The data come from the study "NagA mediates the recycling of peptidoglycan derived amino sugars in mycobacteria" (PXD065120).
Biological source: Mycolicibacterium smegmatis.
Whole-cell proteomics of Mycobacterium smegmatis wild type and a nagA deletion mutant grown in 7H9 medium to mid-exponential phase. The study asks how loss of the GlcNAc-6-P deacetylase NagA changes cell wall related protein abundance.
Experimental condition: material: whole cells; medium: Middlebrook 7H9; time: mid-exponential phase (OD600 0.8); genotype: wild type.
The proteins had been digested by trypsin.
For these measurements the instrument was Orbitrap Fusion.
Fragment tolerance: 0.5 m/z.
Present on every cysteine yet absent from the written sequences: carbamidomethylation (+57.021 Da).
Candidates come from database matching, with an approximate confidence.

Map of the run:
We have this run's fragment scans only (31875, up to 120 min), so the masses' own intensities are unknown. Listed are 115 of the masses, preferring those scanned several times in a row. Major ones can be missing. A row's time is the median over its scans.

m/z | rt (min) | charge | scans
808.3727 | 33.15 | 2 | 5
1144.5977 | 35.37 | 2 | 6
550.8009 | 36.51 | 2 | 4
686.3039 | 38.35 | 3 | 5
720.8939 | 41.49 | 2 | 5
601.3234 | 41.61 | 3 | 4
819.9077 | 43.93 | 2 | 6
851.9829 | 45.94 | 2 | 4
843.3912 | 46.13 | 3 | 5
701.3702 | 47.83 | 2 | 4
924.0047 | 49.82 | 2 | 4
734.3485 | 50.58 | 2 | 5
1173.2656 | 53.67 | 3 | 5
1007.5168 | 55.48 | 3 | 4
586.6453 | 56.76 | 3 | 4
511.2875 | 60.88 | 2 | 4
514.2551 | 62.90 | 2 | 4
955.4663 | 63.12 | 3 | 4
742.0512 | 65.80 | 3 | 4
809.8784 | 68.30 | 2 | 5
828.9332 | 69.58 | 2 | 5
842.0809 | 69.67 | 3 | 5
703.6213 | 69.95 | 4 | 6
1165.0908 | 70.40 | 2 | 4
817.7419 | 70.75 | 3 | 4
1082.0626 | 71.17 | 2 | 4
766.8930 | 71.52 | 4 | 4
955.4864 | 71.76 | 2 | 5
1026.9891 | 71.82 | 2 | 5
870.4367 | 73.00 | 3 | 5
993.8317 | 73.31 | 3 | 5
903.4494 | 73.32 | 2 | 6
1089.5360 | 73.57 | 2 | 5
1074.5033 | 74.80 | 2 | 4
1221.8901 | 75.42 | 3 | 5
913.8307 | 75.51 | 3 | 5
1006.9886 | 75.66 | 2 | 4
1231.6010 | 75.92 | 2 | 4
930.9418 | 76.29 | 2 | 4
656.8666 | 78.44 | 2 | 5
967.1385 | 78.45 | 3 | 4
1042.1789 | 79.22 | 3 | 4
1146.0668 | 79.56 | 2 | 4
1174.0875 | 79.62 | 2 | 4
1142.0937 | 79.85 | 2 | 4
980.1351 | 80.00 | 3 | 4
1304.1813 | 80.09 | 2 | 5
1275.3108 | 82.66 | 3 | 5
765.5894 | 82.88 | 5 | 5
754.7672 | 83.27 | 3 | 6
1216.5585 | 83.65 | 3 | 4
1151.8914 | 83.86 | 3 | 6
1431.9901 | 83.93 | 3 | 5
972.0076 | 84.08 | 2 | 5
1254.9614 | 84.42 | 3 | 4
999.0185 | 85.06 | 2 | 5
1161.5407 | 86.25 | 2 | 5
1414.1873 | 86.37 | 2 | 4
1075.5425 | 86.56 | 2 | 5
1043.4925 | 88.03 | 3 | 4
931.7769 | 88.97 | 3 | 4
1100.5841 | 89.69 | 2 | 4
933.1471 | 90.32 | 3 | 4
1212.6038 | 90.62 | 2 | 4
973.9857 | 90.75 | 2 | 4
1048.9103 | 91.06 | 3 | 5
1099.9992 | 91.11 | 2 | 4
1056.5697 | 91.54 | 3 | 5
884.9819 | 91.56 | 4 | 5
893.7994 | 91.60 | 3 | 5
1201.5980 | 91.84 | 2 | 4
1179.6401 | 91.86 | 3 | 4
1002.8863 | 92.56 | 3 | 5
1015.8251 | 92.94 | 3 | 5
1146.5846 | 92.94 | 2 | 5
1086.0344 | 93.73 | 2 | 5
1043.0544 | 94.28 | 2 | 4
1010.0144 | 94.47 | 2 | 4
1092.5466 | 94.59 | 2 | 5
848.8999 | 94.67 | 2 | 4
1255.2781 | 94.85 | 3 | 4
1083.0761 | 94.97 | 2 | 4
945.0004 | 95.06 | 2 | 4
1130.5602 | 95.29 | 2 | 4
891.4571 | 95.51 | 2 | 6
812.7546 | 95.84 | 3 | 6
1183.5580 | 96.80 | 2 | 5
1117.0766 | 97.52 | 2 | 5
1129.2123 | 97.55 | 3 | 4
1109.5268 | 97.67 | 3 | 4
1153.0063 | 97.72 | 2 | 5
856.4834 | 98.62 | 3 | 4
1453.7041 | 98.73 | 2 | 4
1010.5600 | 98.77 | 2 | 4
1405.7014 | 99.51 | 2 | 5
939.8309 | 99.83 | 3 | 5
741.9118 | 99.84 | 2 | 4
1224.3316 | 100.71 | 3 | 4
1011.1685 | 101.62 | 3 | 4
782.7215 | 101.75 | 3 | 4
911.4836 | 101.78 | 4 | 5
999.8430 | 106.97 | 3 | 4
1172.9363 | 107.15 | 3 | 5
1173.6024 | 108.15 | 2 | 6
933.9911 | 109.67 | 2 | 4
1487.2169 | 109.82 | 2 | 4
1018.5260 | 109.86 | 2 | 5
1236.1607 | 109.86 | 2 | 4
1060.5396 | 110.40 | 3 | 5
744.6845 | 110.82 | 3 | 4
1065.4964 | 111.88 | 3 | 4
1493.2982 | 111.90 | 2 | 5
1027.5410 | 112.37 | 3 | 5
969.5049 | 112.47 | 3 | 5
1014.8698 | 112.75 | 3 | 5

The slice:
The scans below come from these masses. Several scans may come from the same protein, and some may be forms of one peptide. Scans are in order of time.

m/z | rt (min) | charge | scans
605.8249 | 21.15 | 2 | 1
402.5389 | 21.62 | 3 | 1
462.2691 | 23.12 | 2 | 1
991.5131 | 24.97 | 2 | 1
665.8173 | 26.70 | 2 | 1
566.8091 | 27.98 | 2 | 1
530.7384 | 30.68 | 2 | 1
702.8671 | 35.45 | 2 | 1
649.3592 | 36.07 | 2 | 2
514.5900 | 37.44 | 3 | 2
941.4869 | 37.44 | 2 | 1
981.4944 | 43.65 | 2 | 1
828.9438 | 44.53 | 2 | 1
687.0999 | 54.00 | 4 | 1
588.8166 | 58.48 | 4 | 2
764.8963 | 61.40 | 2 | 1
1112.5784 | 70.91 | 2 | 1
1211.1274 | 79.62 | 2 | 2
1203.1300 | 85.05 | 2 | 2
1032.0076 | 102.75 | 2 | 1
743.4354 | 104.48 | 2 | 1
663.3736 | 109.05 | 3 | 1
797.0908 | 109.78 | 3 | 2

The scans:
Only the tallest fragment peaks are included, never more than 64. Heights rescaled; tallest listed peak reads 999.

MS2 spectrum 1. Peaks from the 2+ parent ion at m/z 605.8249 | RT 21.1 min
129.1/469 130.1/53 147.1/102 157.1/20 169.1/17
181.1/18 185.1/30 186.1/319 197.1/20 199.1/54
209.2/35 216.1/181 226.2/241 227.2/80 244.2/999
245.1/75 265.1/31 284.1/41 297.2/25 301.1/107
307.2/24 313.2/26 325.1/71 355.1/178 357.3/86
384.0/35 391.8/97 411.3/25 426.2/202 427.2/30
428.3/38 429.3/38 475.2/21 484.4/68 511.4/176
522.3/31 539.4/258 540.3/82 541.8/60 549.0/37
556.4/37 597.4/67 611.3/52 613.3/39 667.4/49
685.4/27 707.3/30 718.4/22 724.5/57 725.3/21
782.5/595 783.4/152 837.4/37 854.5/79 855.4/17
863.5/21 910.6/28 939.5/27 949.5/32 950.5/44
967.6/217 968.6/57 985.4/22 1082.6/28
Fragment ions: y1 +K 147.1, y3 +LP 357.3, y4 +A 428.3, y5 +Q 556.4, y6 +E 685.4, y7 +P 782.5, y7++ 391.8, y8 +K 910.6, y10++ +EG 549.0, b3 +NEG 301.1, b4 +K 429.3, b8 854.5, y1-H2O 129.1, y5-NH3 539.4, y6-H2O 667.4, b3-NH3 284.1, b8-NH3 837.4, b9-NH3 950.5, a2 216.1, a9 939.5, y2-H2O or b2-H2O 226.2, y2 or b2 244.2, y9 or b9 967.6, y5-NH3 M+1 540.3, b8 M+1 855.4
First choice: NEGKPEQALPK
Estimated confidence: 0.99
Other candidates: -
Source protein: Elongation factor Ts (tsf, A0QVB9)

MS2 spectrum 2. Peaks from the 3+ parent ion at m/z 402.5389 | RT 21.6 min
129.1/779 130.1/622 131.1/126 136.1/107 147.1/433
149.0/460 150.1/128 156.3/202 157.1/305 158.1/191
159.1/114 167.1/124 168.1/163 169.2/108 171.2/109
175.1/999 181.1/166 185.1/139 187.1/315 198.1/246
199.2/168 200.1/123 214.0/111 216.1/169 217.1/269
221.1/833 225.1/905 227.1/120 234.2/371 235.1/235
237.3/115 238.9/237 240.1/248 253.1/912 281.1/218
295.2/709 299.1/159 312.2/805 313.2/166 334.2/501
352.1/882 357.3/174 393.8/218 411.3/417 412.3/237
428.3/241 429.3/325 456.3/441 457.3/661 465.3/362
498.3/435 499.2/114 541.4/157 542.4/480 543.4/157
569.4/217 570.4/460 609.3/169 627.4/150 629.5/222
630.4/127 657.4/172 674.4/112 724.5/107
Fragment ions: y1 +R 175.1, y2 +H 312.2, y3 +V 411.3, y4 +S 498.3, b2 +HD 253.1, b3 +V 352.1, b4 +L 465.3, y1-H2O 157.1, b3-H2O 334.2, a2 225.1, y4 M+1 499.2
First choice: HDVLNESVHR
Estimated confidence: 0.99
Other candidates: -
Source protein: Serine aminopeptidase S33 domain-containing protein (MSMEG_6029, A0R515)

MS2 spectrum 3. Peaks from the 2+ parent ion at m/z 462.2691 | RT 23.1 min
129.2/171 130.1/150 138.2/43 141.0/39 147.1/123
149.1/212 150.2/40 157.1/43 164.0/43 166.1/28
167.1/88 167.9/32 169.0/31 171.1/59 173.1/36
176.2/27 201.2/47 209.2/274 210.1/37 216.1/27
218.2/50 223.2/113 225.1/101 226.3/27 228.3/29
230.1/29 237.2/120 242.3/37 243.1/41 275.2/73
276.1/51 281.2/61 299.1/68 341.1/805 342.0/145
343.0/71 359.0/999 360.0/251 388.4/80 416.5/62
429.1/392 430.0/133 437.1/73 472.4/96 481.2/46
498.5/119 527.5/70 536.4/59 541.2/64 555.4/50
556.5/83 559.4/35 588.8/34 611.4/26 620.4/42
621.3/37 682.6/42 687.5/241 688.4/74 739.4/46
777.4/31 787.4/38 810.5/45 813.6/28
Fragment ions: y1 +K 147.1, y2 +A 218.2, y3 +G 275.2, y4 +L 388.4, y7 +AEV 687.5, b2 +HV 237.2, b5 +AEV 536.4, b8 +LGA 777.4, y1-H2O 129.2, y2-NH3 201.2, a2 209.2
First choice: HVAEVLGAK
Estimated confidence: 0.99
Other candidates: -
Source protein: FAD-dependent pyridine nucleotide-disulfide oxidoreductase (MSMEI_3376, I7GBB6)

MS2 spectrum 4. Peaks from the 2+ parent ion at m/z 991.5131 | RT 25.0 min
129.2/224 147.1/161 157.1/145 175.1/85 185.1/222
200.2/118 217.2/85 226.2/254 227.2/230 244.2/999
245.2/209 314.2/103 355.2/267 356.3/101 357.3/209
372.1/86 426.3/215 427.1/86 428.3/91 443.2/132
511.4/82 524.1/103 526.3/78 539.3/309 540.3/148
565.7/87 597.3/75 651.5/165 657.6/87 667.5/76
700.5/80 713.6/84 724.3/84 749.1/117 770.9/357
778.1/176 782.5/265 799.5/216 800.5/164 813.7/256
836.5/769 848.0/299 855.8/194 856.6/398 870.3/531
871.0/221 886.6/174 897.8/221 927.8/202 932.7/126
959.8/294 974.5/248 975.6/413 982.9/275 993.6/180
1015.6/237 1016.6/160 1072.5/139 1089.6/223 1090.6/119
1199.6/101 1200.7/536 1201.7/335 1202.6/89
Relative to scan 1, the neutral mass is about 771.38 Da heavier. The peaks in common include scan 1's y1, y3, y4 and y7. Moved by the same mass: that scan's b3 to 1072.5 (b10 here), b4 to 1200.7 (b11 here).
Fragment ions: y1 +K 147.1, y2 +P 244.2, y3 +L 357.3, y4 +A 428.3, y7 +PEQ 782.5, y14++ 770.9, b2 +IA 185.1, b3 +E 314.2, b4 +E 443.2, b8 886.6, b9 +E 1015.6, b10 +G 1072.5, b11 +K 1200.7, b14++ +PEQ 778.1, b16++ +AL 870.3, y1-H2O 129.2, y2-H2O 226.2, y6-H2O 667.5, b5-H2O 526.3, b6-H2O 597.3, a2 157.1, p-H2O++ 982.9, b9 M+1 1016.6, b11 M+1 1201.7
First choice: IAEETARN[Deamidated]EGKPEQALPK
Estimated confidence: 0.98
Other candidates: -
Source protein: Elongation factor Ts (tsf, A0QVB9)

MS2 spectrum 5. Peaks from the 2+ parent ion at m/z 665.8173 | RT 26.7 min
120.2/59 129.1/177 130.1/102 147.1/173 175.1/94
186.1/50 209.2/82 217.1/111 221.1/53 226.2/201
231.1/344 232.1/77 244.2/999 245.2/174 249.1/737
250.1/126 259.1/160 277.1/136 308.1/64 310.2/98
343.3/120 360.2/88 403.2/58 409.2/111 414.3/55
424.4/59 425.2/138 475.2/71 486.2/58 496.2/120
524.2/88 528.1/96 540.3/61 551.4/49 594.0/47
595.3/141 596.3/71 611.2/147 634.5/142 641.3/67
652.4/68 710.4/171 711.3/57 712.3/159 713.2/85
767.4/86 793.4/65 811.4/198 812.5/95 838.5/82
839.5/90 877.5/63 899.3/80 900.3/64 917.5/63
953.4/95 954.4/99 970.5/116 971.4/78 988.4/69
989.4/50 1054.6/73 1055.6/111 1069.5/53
Fragment ions: y1 +K 147.1, y2 +P 244.2, y3 +V 343.3, y4 +A 414.3, y5 +H 551.4, y6 +T 652.4, y7 +D 767.4, y8 +A 838.5, y9 +D 953.4, y10 +T 1054.6, y10++ 528.1, b2 +EF 277.1, b8 917.5, b9 +A 988.4, y1-H2O 129.1, y2-H2O 226.2, y6-H2O 634.5, b2-H2O 259.1, b3-H2O 360.2, b4-H2O 475.2, b8-H2O 899.3, b9-H2O 970.5, b10-H2O 1069.5, a2 249.1, Imm-F 120.2, b9-H2O M+1 971.4, b9 M+1 989.4
First choice: EFTDADTHAVPK
Estimated confidence: 0.99
Other candidates: -
Source protein: Glyoxalase/bleomycin resistance protein/dioxygenase (MSMEI_0591, I7FWP0)

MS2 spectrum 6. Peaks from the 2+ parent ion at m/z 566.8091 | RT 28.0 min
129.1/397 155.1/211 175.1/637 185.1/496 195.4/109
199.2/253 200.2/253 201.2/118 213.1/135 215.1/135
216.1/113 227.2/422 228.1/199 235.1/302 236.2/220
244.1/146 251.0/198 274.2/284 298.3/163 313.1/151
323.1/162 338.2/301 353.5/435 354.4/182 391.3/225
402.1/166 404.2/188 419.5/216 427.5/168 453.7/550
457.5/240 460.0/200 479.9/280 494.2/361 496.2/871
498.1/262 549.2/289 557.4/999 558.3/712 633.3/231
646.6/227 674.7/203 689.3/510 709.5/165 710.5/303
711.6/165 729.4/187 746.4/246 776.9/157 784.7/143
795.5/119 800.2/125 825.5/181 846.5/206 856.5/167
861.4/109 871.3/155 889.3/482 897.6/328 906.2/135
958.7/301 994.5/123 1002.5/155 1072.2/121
Fragment ions: y1 +R 175.1, y2 +Y 338.2, y3 +R 494.2, y5++ +PD 353.5, y7++ +AE 453.7, b2 +LL 227.2, b3 +A 298.3, b7 795.5, b8 +Y 958.7, y8-NH3 1002.5, a2 199.2, p-H2O++ 557.4
First choice: LLAEPDRYR
Estimated confidence: 0.99
Other candidates: -
Source protein: Serine aminopeptidase S33 domain-containing protein (MSMEG_6029, A0R515)

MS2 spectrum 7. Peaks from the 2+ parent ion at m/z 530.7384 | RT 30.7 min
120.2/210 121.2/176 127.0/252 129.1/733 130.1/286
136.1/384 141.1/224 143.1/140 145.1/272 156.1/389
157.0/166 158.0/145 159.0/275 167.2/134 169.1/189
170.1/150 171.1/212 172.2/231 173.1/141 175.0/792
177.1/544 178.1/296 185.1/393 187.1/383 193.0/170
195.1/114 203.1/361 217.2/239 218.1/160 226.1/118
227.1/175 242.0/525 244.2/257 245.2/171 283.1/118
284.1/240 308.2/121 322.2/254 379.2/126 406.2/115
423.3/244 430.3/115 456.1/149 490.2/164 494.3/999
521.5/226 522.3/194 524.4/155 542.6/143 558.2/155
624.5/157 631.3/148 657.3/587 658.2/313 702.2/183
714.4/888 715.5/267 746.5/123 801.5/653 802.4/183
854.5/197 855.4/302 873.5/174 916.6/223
Fragment ions: y1 +R 175.0, y2 +F 322.2, y3 +T 423.3, y4 +A 494.3, y5 +Y 657.3, y6 +G 714.4, y7 +S 801.5, y8 +D 916.6, b2 +GS 145.1, y3-NH3 406.2, b2-H2O 127.0, b3-H2O 242.0, Imm-F 120.2, Imm-Y 136.1, y5 M+1 658.2, y6 M+1 715.5, y7 M+1 802.4
First choice: GSDSGYATFR
Estimated confidence: 0.99
Other candidates: -
Source protein: Putative glutamate--cysteine ligase 2-3 (MSMEG_5590, A0R3T8)

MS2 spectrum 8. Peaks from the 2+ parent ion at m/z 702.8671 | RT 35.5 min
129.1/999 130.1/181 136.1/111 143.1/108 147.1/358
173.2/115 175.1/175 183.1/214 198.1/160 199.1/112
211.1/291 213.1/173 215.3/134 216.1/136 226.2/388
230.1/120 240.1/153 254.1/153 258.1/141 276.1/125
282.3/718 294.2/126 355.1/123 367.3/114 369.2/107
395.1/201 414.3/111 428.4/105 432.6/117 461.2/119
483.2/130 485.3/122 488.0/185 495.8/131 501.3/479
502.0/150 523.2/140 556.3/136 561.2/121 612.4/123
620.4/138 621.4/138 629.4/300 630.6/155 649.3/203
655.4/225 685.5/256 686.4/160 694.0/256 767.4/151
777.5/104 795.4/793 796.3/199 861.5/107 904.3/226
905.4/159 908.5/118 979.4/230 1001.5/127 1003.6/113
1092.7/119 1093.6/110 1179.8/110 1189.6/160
Fragment ions: y1 +K 147.1, y2 +E 276.1, y4 +NA 461.2, y10 1179.8, b2 +PQ 226.2, b5 +GTV 483.2, y1-H2O 129.1, y2-H2O 258.1, y8-H2O 1003.6, b4-NH3 367.3, a2 198.1, p-H2O++ 694.0
First choice: PQGTVKWFNAEK
Estimated confidence: 0.90
Other candidates: -
Source protein: Probable cold shock protein A (cspA, A0R5E1)

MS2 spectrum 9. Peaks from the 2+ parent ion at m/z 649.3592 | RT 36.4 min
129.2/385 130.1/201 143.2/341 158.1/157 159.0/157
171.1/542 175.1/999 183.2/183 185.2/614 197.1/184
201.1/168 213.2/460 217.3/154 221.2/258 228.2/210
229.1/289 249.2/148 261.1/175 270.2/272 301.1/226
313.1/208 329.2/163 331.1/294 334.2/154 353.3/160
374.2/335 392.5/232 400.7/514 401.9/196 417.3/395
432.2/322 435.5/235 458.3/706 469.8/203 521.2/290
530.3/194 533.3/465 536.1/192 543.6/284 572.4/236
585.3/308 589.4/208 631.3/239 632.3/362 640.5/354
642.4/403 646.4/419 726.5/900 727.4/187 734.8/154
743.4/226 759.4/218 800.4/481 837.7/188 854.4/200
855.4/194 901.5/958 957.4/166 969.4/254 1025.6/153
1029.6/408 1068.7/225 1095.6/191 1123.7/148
Fragment ions: y2 +NK 261.1, y4 +GV 417.3, y5 +I 530.3, y7 +PV 726.5, y8 +Q 854.4, b2 +ID 229.1, b6 572.4, y1-H2O 129.2, a2 201.1, p-H2O++ 640.5, y7 M+1 727.4
First choice: IDSGAQPVIGVNK
Estimated confidence: 0.90
Other candidates: -
Source protein: Probable methylmalonyl-CoA mutase large subunit (MSMEG_3159, A0QX36)

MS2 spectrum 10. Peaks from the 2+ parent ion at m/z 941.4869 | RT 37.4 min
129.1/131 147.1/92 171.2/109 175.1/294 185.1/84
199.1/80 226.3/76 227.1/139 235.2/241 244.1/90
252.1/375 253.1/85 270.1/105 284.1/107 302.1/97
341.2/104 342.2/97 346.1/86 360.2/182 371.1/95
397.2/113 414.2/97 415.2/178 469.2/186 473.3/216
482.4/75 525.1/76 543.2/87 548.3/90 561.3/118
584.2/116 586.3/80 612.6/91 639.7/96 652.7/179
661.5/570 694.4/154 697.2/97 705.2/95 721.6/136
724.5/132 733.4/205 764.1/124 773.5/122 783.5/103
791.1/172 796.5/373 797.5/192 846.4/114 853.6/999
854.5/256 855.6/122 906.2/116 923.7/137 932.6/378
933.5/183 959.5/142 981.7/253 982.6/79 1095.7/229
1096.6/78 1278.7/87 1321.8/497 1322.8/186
Fragment ions: y1 +R 175.1, y3 +NA 360.2, y4 +I 473.3, y5 +L 586.3, y7 +PL 796.5, y8 +G 853.6, y9 +K 981.7, y10 +N 1095.7, y10++ 548.3, y12 +PE 1321.8, y12++ 661.5, y14++ +GS 733.4, y15++ +D 791.1, y17++ +TE 906.2, b3 +ATE 302.1, b6 +DGS 561.3, y9-H2O++ 482.4, b3-H2O 284.1, b6-H2O 543.2, p-H2O++ 932.6, y7 M+1 797.5, y8 M+1 854.5, y9 M+1 982.6, y10 M+1 1096.6, y12 M+1 1322.8
First choice: ATEDGSPENKGPLLINAR
Estimated confidence: 0.99
Other candidates: -
Source protein: Abasic site processing protein (MSMEG_1891, A0QTL9)

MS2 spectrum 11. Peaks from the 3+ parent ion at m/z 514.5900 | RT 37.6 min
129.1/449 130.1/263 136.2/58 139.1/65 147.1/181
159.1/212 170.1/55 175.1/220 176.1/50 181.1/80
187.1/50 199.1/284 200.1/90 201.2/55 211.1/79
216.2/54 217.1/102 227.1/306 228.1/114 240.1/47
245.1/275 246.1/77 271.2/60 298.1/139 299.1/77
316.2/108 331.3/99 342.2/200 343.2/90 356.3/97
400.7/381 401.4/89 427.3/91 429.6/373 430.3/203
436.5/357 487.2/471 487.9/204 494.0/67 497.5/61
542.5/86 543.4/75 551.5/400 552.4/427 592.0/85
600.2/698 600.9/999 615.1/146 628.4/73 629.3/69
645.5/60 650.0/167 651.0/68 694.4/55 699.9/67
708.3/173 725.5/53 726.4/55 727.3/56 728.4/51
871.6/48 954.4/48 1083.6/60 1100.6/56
Fragment ions: y1 +R 175.1, y2 +R 331.3, y5 +ANE 645.5, y7++ +IV 429.6, y8++ +D 487.2, y9++ +E 551.5, y10++ +P 600.2, b2 +ED 245.1, y5-NH3 628.4, y6-H2O 726.4, y9-H2O 1083.6, b2-H2O 227.1, a2 217.1, a3 316.2
First choice: EDVPEDIVANERR
Estimated confidence: 0.99
Other candidates: -
Source protein: Elongation factor Ts (tsf, A0QVB9)

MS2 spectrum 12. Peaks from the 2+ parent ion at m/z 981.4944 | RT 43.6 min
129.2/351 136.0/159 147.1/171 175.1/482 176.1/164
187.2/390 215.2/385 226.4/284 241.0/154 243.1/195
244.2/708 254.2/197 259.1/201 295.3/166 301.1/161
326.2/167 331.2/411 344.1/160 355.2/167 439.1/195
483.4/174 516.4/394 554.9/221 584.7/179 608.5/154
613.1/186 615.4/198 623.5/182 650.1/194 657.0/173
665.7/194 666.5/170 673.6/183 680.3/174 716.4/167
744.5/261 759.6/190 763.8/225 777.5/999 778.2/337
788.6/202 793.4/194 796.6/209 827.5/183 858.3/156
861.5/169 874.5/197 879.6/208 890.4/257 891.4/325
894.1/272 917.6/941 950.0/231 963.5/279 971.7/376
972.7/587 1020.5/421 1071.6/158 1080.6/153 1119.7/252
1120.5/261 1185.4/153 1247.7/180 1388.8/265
Fragment ions: y1 +K 147.1, y2 +P 244.2, y3 +S 331.2, y5 +GQ 516.4, y6 +V 615.4, y7 +E 744.5, y8 +F 891.4, y9 +E 1020.5, y10 +V 1119.7, y11 +K 1247.7, b2 +TL 215.2, b3 +E 344.1, b9 1071.6, y1-H2O 129.2, b3-H2O 326.2, a2 187.2, y8-NH3 or y15++ 874.5, p-H2O++ 972.7
First choice: TLEENQKVEFEVGQSPK
Estimated confidence: 0.99
Other candidates: -
Source protein: Probable cold shock protein A (cspA, A0R5E1)

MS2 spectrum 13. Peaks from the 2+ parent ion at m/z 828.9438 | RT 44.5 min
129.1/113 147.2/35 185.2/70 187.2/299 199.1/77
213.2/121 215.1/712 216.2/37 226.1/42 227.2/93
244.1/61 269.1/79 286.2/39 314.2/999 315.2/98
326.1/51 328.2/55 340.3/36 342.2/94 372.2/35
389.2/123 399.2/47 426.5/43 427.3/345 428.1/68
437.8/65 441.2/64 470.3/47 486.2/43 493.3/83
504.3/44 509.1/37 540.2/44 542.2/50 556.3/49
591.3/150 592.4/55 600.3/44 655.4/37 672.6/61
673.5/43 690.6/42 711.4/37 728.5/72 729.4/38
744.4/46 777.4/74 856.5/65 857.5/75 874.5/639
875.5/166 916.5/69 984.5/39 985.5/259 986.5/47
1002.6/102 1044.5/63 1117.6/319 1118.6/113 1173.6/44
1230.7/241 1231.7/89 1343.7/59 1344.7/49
Fragment ions: y1 +K 147.2, y3 +NK 389.2, y4 +D 504.3, y5 +S 591.3, y7 +SV 777.4, y8 +P 874.5, y8++ 437.8, y9 +Q 1002.6, y10 +D 1117.6, y11 +L 1230.7, y12 +L 1343.7, b2 +DV 215.1, b3 +V 314.2, b4 +L 427.3, b6 +LD 655.4, y1-H2O 129.1, y3-NH3 372.2, y4-H2O 486.2, y8-H2O 856.5, y8-NH3 857.5, y9-H2O 984.5, y9-NH3 985.5, a2 187.2, a3 286.2, a4 399.2, b4 M+1 428.1, y5 M+1 592.4, y8 M+1 875.5, y9-NH3 M+1 986.5, y10 M+1 1118.6, y11 M+1 1231.7, y12 M+1 1344.7
First choice: DVVLLDQPSVSDNKK
Estimated confidence: 0.99
Other candidates: -
Source protein: Elongation factor Ts (tsf, A0QVB9)

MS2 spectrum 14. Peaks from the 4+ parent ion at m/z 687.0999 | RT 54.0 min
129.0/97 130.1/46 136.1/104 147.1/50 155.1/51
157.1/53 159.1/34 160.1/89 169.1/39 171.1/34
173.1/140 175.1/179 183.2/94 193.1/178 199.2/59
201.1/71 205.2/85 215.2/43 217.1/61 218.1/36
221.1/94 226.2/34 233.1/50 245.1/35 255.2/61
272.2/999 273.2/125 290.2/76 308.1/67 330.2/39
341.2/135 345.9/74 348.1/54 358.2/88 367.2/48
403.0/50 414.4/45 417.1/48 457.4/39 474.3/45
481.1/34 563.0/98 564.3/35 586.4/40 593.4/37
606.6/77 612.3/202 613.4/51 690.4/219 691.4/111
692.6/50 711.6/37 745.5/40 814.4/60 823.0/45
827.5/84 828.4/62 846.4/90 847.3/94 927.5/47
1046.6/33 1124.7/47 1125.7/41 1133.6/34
Fragment ions: y1 +R 175.1, y5 593.4, y6 +P 690.4, y7 +H 827.5, y10++ +PTV 563.0, y20++ 1133.6, b4 367.2, b8 846.4, a2 129.0, a3 226.2, Imm-Y 136.1, y6 M+1 691.4
First choice: VGPILNHDNSEMQVSPTVHPGVYVR
Estimated confidence: 0.90
Other candidates: -
Source protein: Glyoxalase/bleomycin resistance protein/dioxygenase (MSMEI_0591, I7FWP0)

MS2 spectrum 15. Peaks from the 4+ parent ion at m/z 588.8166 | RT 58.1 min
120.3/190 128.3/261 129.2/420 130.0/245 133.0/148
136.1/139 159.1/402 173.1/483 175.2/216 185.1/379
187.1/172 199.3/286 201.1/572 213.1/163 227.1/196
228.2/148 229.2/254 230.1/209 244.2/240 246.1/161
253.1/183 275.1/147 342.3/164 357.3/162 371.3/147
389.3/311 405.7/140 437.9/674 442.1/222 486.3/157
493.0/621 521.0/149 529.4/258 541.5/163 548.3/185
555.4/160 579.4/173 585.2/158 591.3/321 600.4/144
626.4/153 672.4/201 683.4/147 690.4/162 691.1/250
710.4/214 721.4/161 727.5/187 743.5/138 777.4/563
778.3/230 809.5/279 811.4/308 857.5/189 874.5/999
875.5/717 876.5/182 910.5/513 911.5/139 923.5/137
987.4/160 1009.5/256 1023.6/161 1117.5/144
Against scan 13, this peptide measures about 695.36 Da heavier. Recurring here: that scan's y3, y5, y7, y8, y8++ and y10. Moved by the same mass: scan 13's b2 to 910.5 (b8 here), b3 to 1009.5 (b9 here).
Fragment ions: y2 +KK 275.1, y3 +N 389.3, y5 +SD 591.3, y6 +V 690.4, y7 +S 777.4, y8 +P 874.5, y8++ 437.9, y10 +DQ 1117.5, b2 +VT 201.1, b7 811.4, b8 +V 910.5, b9 +V 1009.5, y1-H2O 129.2, y4-H2O 486.3, y8-NH3 857.5, a2 173.1, y12++ or y6-H2O 672.4, Imm-Y 136.1, y7 M+1 778.3, y8 M+1 875.5, b8 M+1 911.5
First choice: VTGFYKDVVLLDQPSVSDNKK
Estimated confidence: 0.98
Other candidates: -
Source protein: Elongation factor Ts (tsf, A0QVB9)

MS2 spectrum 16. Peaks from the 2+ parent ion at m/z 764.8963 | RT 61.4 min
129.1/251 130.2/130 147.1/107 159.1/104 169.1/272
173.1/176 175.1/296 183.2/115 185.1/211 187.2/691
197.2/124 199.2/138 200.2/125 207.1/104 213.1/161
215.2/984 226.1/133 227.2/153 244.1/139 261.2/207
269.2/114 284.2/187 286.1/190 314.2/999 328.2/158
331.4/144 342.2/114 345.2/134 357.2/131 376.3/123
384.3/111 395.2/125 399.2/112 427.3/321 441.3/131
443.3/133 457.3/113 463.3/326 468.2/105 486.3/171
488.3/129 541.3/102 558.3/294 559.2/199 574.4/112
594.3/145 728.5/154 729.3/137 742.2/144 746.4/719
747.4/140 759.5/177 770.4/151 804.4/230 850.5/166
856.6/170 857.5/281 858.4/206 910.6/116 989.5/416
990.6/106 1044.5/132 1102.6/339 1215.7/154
Against scan 13, the neutral mass is about 128.10 Da lighter. Shared peaks include that scan's b2, b3, b4 and y1. Shifted by that mass: scan 13's y3 to 261.2 (y2 here), y4 to 376.3 (y3 here), y5 to 463.3 (y4 here), y8 to 746.4 (y7 here), y10 to 989.5 (y9 here).
Fragment ions: y1 +K 147.1, y2 +N 261.2, y3 +D 376.3, y4 +S 463.3, y7 +PSV 746.4, y9 +DQ 989.5, y10 +L 1102.6, y11 +L 1215.7, b2 +DV 215.2, b3 +V 314.2, b4 +L 427.3, y1-H2O 129.1, y2-NH3 244.1, y8-NH3 857.5, b2-H2O 197.2, a2 187.2, a3 286.1, a4 399.2, y7 M+1 747.4, y9 M+1 990.6
First choice: DVVLLDQPSVSDNK
Estimated confidence: 0.99
Other candidates: -
Source protein: Elongation factor Ts (tsf, A0QVB9)

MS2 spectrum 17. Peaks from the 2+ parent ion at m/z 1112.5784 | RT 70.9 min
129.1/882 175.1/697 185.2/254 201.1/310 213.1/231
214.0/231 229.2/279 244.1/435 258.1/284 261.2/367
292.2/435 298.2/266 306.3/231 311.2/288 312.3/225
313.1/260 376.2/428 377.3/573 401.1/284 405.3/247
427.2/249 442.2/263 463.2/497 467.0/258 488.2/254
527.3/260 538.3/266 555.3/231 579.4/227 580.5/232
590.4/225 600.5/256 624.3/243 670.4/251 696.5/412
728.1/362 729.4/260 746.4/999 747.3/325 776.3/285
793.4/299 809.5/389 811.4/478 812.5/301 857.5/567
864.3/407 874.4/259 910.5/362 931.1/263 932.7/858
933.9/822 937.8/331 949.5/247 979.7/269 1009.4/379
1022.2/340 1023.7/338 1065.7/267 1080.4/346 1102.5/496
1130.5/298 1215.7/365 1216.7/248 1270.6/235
Compared with scan 15, the neutral mass is about 128.10 Da lighter. Shared peaks include scan 15's b2, b7, b8 and b9. Shifted by that mass: that scan's y3 to 261.2 (y2 here), y5 to 463.2 (y4 here), y8 to 746.4 (y7 here).
Fragment ions: y2 +NK 261.2, y3 +D 376.2, y4 +S 463.2, y7 +PSV 746.4, y8 +Q 874.4, y10 +LD 1102.5, y11 +L 1215.7, b2 +VT 201.1, b3 +G 258.1, b4 +F 405.3, b6 +YK 696.5, b7 +D 811.4, b8 +V 910.5, b9 +V 1009.4, y1-H2O 129.1, y7-NH3 729.4, b7-H2O 793.4, y7 M+1 747.3, b7 M+1 812.5, y11 M+1 1216.7
First choice: VTGFYKDVVLLDQPSVSDNK
Estimated confidence: 0.99
Other candidates: -
Source protein: Elongation factor Ts (tsf, A0QVB9)

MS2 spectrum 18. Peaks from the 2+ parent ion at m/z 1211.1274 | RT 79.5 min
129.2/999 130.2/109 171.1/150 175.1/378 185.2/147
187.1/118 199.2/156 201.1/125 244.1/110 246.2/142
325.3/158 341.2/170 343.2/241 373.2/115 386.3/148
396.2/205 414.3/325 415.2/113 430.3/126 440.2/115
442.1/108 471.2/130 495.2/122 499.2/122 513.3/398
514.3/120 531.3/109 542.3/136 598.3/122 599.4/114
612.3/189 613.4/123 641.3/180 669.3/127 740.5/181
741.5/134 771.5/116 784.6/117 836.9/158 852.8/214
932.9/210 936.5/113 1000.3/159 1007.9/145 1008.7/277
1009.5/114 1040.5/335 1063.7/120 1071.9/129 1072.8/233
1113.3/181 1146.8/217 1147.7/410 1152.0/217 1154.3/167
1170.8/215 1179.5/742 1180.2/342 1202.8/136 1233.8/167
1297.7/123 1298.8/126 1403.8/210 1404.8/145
Fragment ions: y1 +R 175.1, y2 +A 246.2, y4 +LA 430.3, y11 1063.7, y13 +SM[Oxidation] 1297.7, y22++ 1040.5, b3 +DVK 343.2, b4 +P 440.2, b6 +TG 598.3, b3-H2O 325.3, b10-H2O 936.5, a2 187.1, a5 513.3, y13 M+1 1298.8
First choice: DVKPTGSAVVGLSM[Oxidation]AGSSALM[Oxidation]LAAR
Estimated confidence: 0.90
Other candidates: -
Source protein: Esterase (MSMEI_6230, I7GFQ8)

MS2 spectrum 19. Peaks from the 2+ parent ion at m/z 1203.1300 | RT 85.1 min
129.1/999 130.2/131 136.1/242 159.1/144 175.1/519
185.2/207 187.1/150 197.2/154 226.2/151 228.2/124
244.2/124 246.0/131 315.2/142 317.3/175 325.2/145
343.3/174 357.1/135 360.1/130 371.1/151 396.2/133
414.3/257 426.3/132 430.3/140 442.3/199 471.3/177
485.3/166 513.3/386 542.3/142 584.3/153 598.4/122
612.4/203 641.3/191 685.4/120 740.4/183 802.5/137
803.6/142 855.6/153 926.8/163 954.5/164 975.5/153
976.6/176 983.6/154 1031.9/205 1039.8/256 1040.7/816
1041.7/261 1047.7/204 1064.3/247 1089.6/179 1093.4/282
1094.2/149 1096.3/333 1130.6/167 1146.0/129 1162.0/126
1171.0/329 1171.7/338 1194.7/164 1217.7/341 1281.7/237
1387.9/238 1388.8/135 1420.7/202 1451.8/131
Relative to scan 18, this peptide measures about 15.99 Da lighter. Recurring here: that scan's b3, b6, y1, y2 and y4. Moved by the same mass: that scan's y11 to 1047.7, y13 to 1281.7.
Fragment ions: y1 +R 175.1, y2 +A 246.0, y3 +A 317.3, y4 +L 430.3, y10 976.6, y11 +A 1047.7, y13 +SM[Oxidation] 1281.7, y13++ 641.3, y15 +GL 1451.8, y23++ 1096.3, y24++ +V 1146.0, b3 +DVK 343.3, b6 +PTG 598.4, b7 +S 685.4, b9 +AV 855.6, b10 +V 954.5, y2-H2O 228.2, b2-H2O 197.2, b3-H2O 325.2, a2 187.1, a3 315.2, a5 513.3, a11 or y21++ 983.6
First choice: DVKPTGSAVVGLSM[Oxidation]AGSSALMLAAR
Estimated confidence: 0.95
Other candidates: -
Source protein: Esterase (MSMEI_6230, I7GFQ8)

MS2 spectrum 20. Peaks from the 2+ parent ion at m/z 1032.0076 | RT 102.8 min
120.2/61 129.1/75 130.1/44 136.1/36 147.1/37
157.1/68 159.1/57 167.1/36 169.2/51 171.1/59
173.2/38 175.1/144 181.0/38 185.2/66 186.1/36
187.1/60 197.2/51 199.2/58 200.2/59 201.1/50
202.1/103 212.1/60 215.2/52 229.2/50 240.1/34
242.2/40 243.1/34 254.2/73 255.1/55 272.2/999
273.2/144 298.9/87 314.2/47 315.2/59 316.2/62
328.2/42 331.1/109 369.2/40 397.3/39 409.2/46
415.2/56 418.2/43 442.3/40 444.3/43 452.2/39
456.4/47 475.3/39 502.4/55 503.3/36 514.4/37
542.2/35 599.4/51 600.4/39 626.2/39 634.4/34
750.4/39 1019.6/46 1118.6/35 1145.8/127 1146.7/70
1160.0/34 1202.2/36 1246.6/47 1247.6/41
Fragment ions: y1 +R 175.1, y2 +P 272.2, y5 +LVD 599.4, y10 1246.6, b2 +SN 202.1, b3 +N 316.2, b5 +PT 514.4, y1-H2O 157.1, y2-H2O 254.2, y3-H2O 369.2, b2-NH3 185.2, b3-NH3 298.9, Imm-F 120.2, y10 M+1 1247.6
First choice: SNNPTFGVEEEFLLVDPR
Estimated confidence: 0.90
Other candidates: -
Source protein: Putative glutamate--cysteine ligase 2-3 (MSMEG_5590, A0R3T8)

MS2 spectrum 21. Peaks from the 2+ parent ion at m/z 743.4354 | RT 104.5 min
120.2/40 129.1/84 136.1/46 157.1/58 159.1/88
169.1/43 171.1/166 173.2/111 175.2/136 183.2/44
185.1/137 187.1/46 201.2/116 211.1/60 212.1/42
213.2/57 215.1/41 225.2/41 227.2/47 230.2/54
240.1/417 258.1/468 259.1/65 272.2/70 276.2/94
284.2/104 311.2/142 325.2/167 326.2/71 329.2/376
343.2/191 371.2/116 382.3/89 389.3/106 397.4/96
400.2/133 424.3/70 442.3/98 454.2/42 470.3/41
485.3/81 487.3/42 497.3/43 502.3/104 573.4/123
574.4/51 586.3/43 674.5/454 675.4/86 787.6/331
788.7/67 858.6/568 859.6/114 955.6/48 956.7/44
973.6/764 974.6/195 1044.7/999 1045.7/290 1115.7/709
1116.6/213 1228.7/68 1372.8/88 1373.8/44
Fragment ions: y1 +R 175.2, y2 +T 276.2, y3 +I 389.3, y4 +L 502.3, y5 +A 573.4, y6 +T 674.5, y7 +I 787.6, y8 +A 858.6, y9 +D 973.6, y9++ 487.3, y10 +A 1044.7, y11 +A 1115.7, y12 +L 1228.7, y14 +GS 1372.8, b2 +IG 171.1, b3 +S 258.1, b4 +L 371.2, b5 +A 442.3, y1-H2O 157.1, y9-H2O 955.6, b3-H2O 240.1, b5-H2O 424.3, a3 230.2, a4 343.2, y5 M+1 574.4, y6 M+1 675.4, y7 M+1 788.7, y8 M+1 859.6, y9 M+1 974.6, y10 M+1 1045.7, y11 M+1 1116.6, y14 M+1 1373.8
First choice: IGSLAADAITALITR
Estimated confidence: 0.99
Other candidates: -
Source protein: Glucosamine-6-phosphate deaminase (nagB, A0QU88)

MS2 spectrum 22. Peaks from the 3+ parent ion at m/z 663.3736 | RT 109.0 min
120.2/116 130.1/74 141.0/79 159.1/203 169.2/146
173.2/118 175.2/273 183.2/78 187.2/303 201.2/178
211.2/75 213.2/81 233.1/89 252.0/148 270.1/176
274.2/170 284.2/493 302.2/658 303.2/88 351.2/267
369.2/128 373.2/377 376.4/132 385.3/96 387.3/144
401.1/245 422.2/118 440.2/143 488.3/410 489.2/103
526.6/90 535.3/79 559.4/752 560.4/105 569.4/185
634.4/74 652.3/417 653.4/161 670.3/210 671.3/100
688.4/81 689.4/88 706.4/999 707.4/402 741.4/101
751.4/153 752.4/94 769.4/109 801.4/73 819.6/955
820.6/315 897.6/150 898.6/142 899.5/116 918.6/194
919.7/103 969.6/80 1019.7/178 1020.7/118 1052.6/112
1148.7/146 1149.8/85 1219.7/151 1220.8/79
Fragment ions: y1 +R 175.2, y2 +V 274.2, y3 +L 387.3, y4 +T 488.3, y5 +A 559.4, y6 +F 706.4, y7 +L 819.6, y8 +V 918.6, y9 +T 1019.7, y10 +E 1148.7, y11 +A 1219.7, b2 +VS 187.2, b3 +D 302.2, b4 +V 401.1, b6 +PA 569.4, b7 +T 670.3, b8 +V 769.4, b10 +AE 969.6, b16++ 801.4, y3-H2O 369.2, y6-H2O 688.4, y6-NH3 689.4, b2-H2O 169.2, b3-H2O 284.2, b7-H2O 652.3, a2 159.1, a4 373.2, Imm-F 120.2, y4 M+1 489.2, y5 M+1 560.4, b7-H2O M+1 653.4, b7 M+1 671.3, y6 M+1 707.4, y7 M+1 820.6, y8 M+1 919.7, y9 M+1 1020.7, y10 M+1 1149.8, y11 M+1 1220.8
First choice: VSDVPATVAETVLFATLVR
Estimated confidence: 0.99
Other candidates: -
Source protein: Putative glutamate--cysteine ligase 2-3 (MSMEG_5590, A0R3T8)

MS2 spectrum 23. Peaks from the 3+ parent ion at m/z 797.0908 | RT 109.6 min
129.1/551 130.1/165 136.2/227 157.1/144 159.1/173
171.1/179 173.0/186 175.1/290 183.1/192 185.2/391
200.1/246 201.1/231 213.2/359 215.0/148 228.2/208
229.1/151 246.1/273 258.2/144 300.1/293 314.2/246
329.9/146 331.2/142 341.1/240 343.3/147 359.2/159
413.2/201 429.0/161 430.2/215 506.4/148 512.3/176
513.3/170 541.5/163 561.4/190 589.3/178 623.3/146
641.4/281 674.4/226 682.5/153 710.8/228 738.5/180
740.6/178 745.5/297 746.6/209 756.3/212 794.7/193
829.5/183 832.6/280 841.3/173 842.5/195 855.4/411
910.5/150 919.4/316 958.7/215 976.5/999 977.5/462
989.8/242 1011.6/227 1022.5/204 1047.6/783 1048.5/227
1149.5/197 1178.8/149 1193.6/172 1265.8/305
Relative to scan 19, this peptide measures about 15.99 Da lighter. Recurring here: scan 19's b3, b9, y1, y2, y4, y10 and y11. Shifted by that mass: scan 19's y13 to 1265.8.
Fragment ions: y1 +R 175.1, y2 +A 246.1, y3++ +A 159.1, y4 +L 430.2, y5 +M 561.4, y6 +L 674.4, y7 +A 745.5, y8 +S 832.6, y9 +S 919.4, y10 +G 976.5, y11 +A 1047.6, y13 +SM 1265.8, b2 +DV 215.0, b3 +K 343.3, b5 +PT 541.5, b8 +GSA 756.3, b9 +V 855.4, b11 +VG 1011.6, b11++ 506.4, y1-H2O 157.1, y2-H2O 228.2, b13-H2O 1193.6, y10 M+1 977.5, y11 M+1 1048.5
First choice: DVKPTGSAVVGLSMAGSSALMLAAR
Estimated confidence: 0.99
Other candidates: -
Source protein: Esterase (MSMEI_6230, I7GFQ8)

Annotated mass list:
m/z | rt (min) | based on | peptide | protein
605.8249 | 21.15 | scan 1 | NEGKPEQALPK | tsf
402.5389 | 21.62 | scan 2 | HDVLNESVHR | Serine aminopeptidase S33 domain-containing protein (A0R515)
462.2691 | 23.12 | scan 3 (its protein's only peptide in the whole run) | HVAEVLGAK | FAD-dependent pyridine nucleotide-disulfide oxidoreductase (I7GBB6) (rests on one peptide)
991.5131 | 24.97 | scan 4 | IAEETARN[Deamidated]EGKPEQALPK | tsf
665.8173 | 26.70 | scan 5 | EFTDADTHAVPK | Glyoxalase/bleomycin resistance protein/dioxygenase (I7FWP0)
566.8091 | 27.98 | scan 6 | LLAEPDRYR | Serine aminopeptidase S33 domain-containing protein (A0R515)
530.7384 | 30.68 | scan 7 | GSDSGYATFR | MSMEG_5590
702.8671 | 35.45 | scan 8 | PQGTVKWFNAEK | cspA
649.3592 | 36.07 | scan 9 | IDSGAQPVIGVNK | Probable methylmalonyl-CoA mutase large subunit (A0QX36)
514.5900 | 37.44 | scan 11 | EDVPEDIVANERR | tsf
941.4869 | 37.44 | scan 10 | ATEDGSPENKGPLLINAR | Abasic site processing protein (A0QTL9)
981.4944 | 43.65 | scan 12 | TLEENQKVEFEVGQSPK | cspA
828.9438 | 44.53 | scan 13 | DVVLLDQPSVSDNKK | tsf
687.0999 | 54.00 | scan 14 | VGPILNHDNSEMQVSPTVHPGVYVR | Glyoxalase/bleomycin resistance protein/dioxygenase (I7FWP0)
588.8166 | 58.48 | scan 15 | VTGFYKDVVLLDQPSVSDNKK | tsf
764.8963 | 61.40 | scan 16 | DVVLLDQPSVSDNK | tsf
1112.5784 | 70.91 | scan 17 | VTGFYKDVVLLDQPSVSDNK | tsf
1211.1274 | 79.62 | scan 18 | DVKPTGSAVVGLSM[Oxidation]AGSSALM[Oxidation]LAAR | Esterase (I7GFQ8)
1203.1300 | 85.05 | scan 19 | DVKPTGSAVVGLSM[Oxidation]AGSSALMLAAR | Esterase (I7GFQ8)
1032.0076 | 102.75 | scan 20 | SNNPTFGVEEEFLLVDPR | MSMEG_5590
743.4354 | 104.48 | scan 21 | IGSLAADAITALITR | nagB
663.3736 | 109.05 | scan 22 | VSDVPATVAETVLFATLVR | MSMEG_5590
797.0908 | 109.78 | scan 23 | DVKPTGSAVVGLSMAGSSALMLAAR | Esterase (I7GFQ8)

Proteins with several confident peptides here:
- Scans 1, 4, 11, 13, 15, 16 and 17: 7 peptides of Elongation factor Ts (tsf, A0QVB9). These scans cover residues 195-225 and 231-251 of its 275 residues.
- Scans 2 and 6: 2 peptides of Serine aminopeptidase S33 domain-containing protein (MSMEG_6029, A0R515). These scans cover residues 139-147 and 259-268 of its 283 residues.
- Scans 5 and 14: 2 peptides of Glyoxalase/bleomycin resistance protein/dioxygenase (MSMEI_0591, I7FWP0). These scans cover residues 125-149 and 169-180 of its 199 residues.
- Scans 7, 20 and 22: 3 peptides of Putative glutamate--cysteine ligase 2-3 (MSMEG_5590, A0R3T8). These scans cover residues 2-19, 163-172 and 230-248 of its 365 residues.
- Scans 8 and 12: 2 peptides of Probable cold shock protein A (cspA, A0R5E1). These scans cover residues 2-13 and 41-57 of its 67 residues.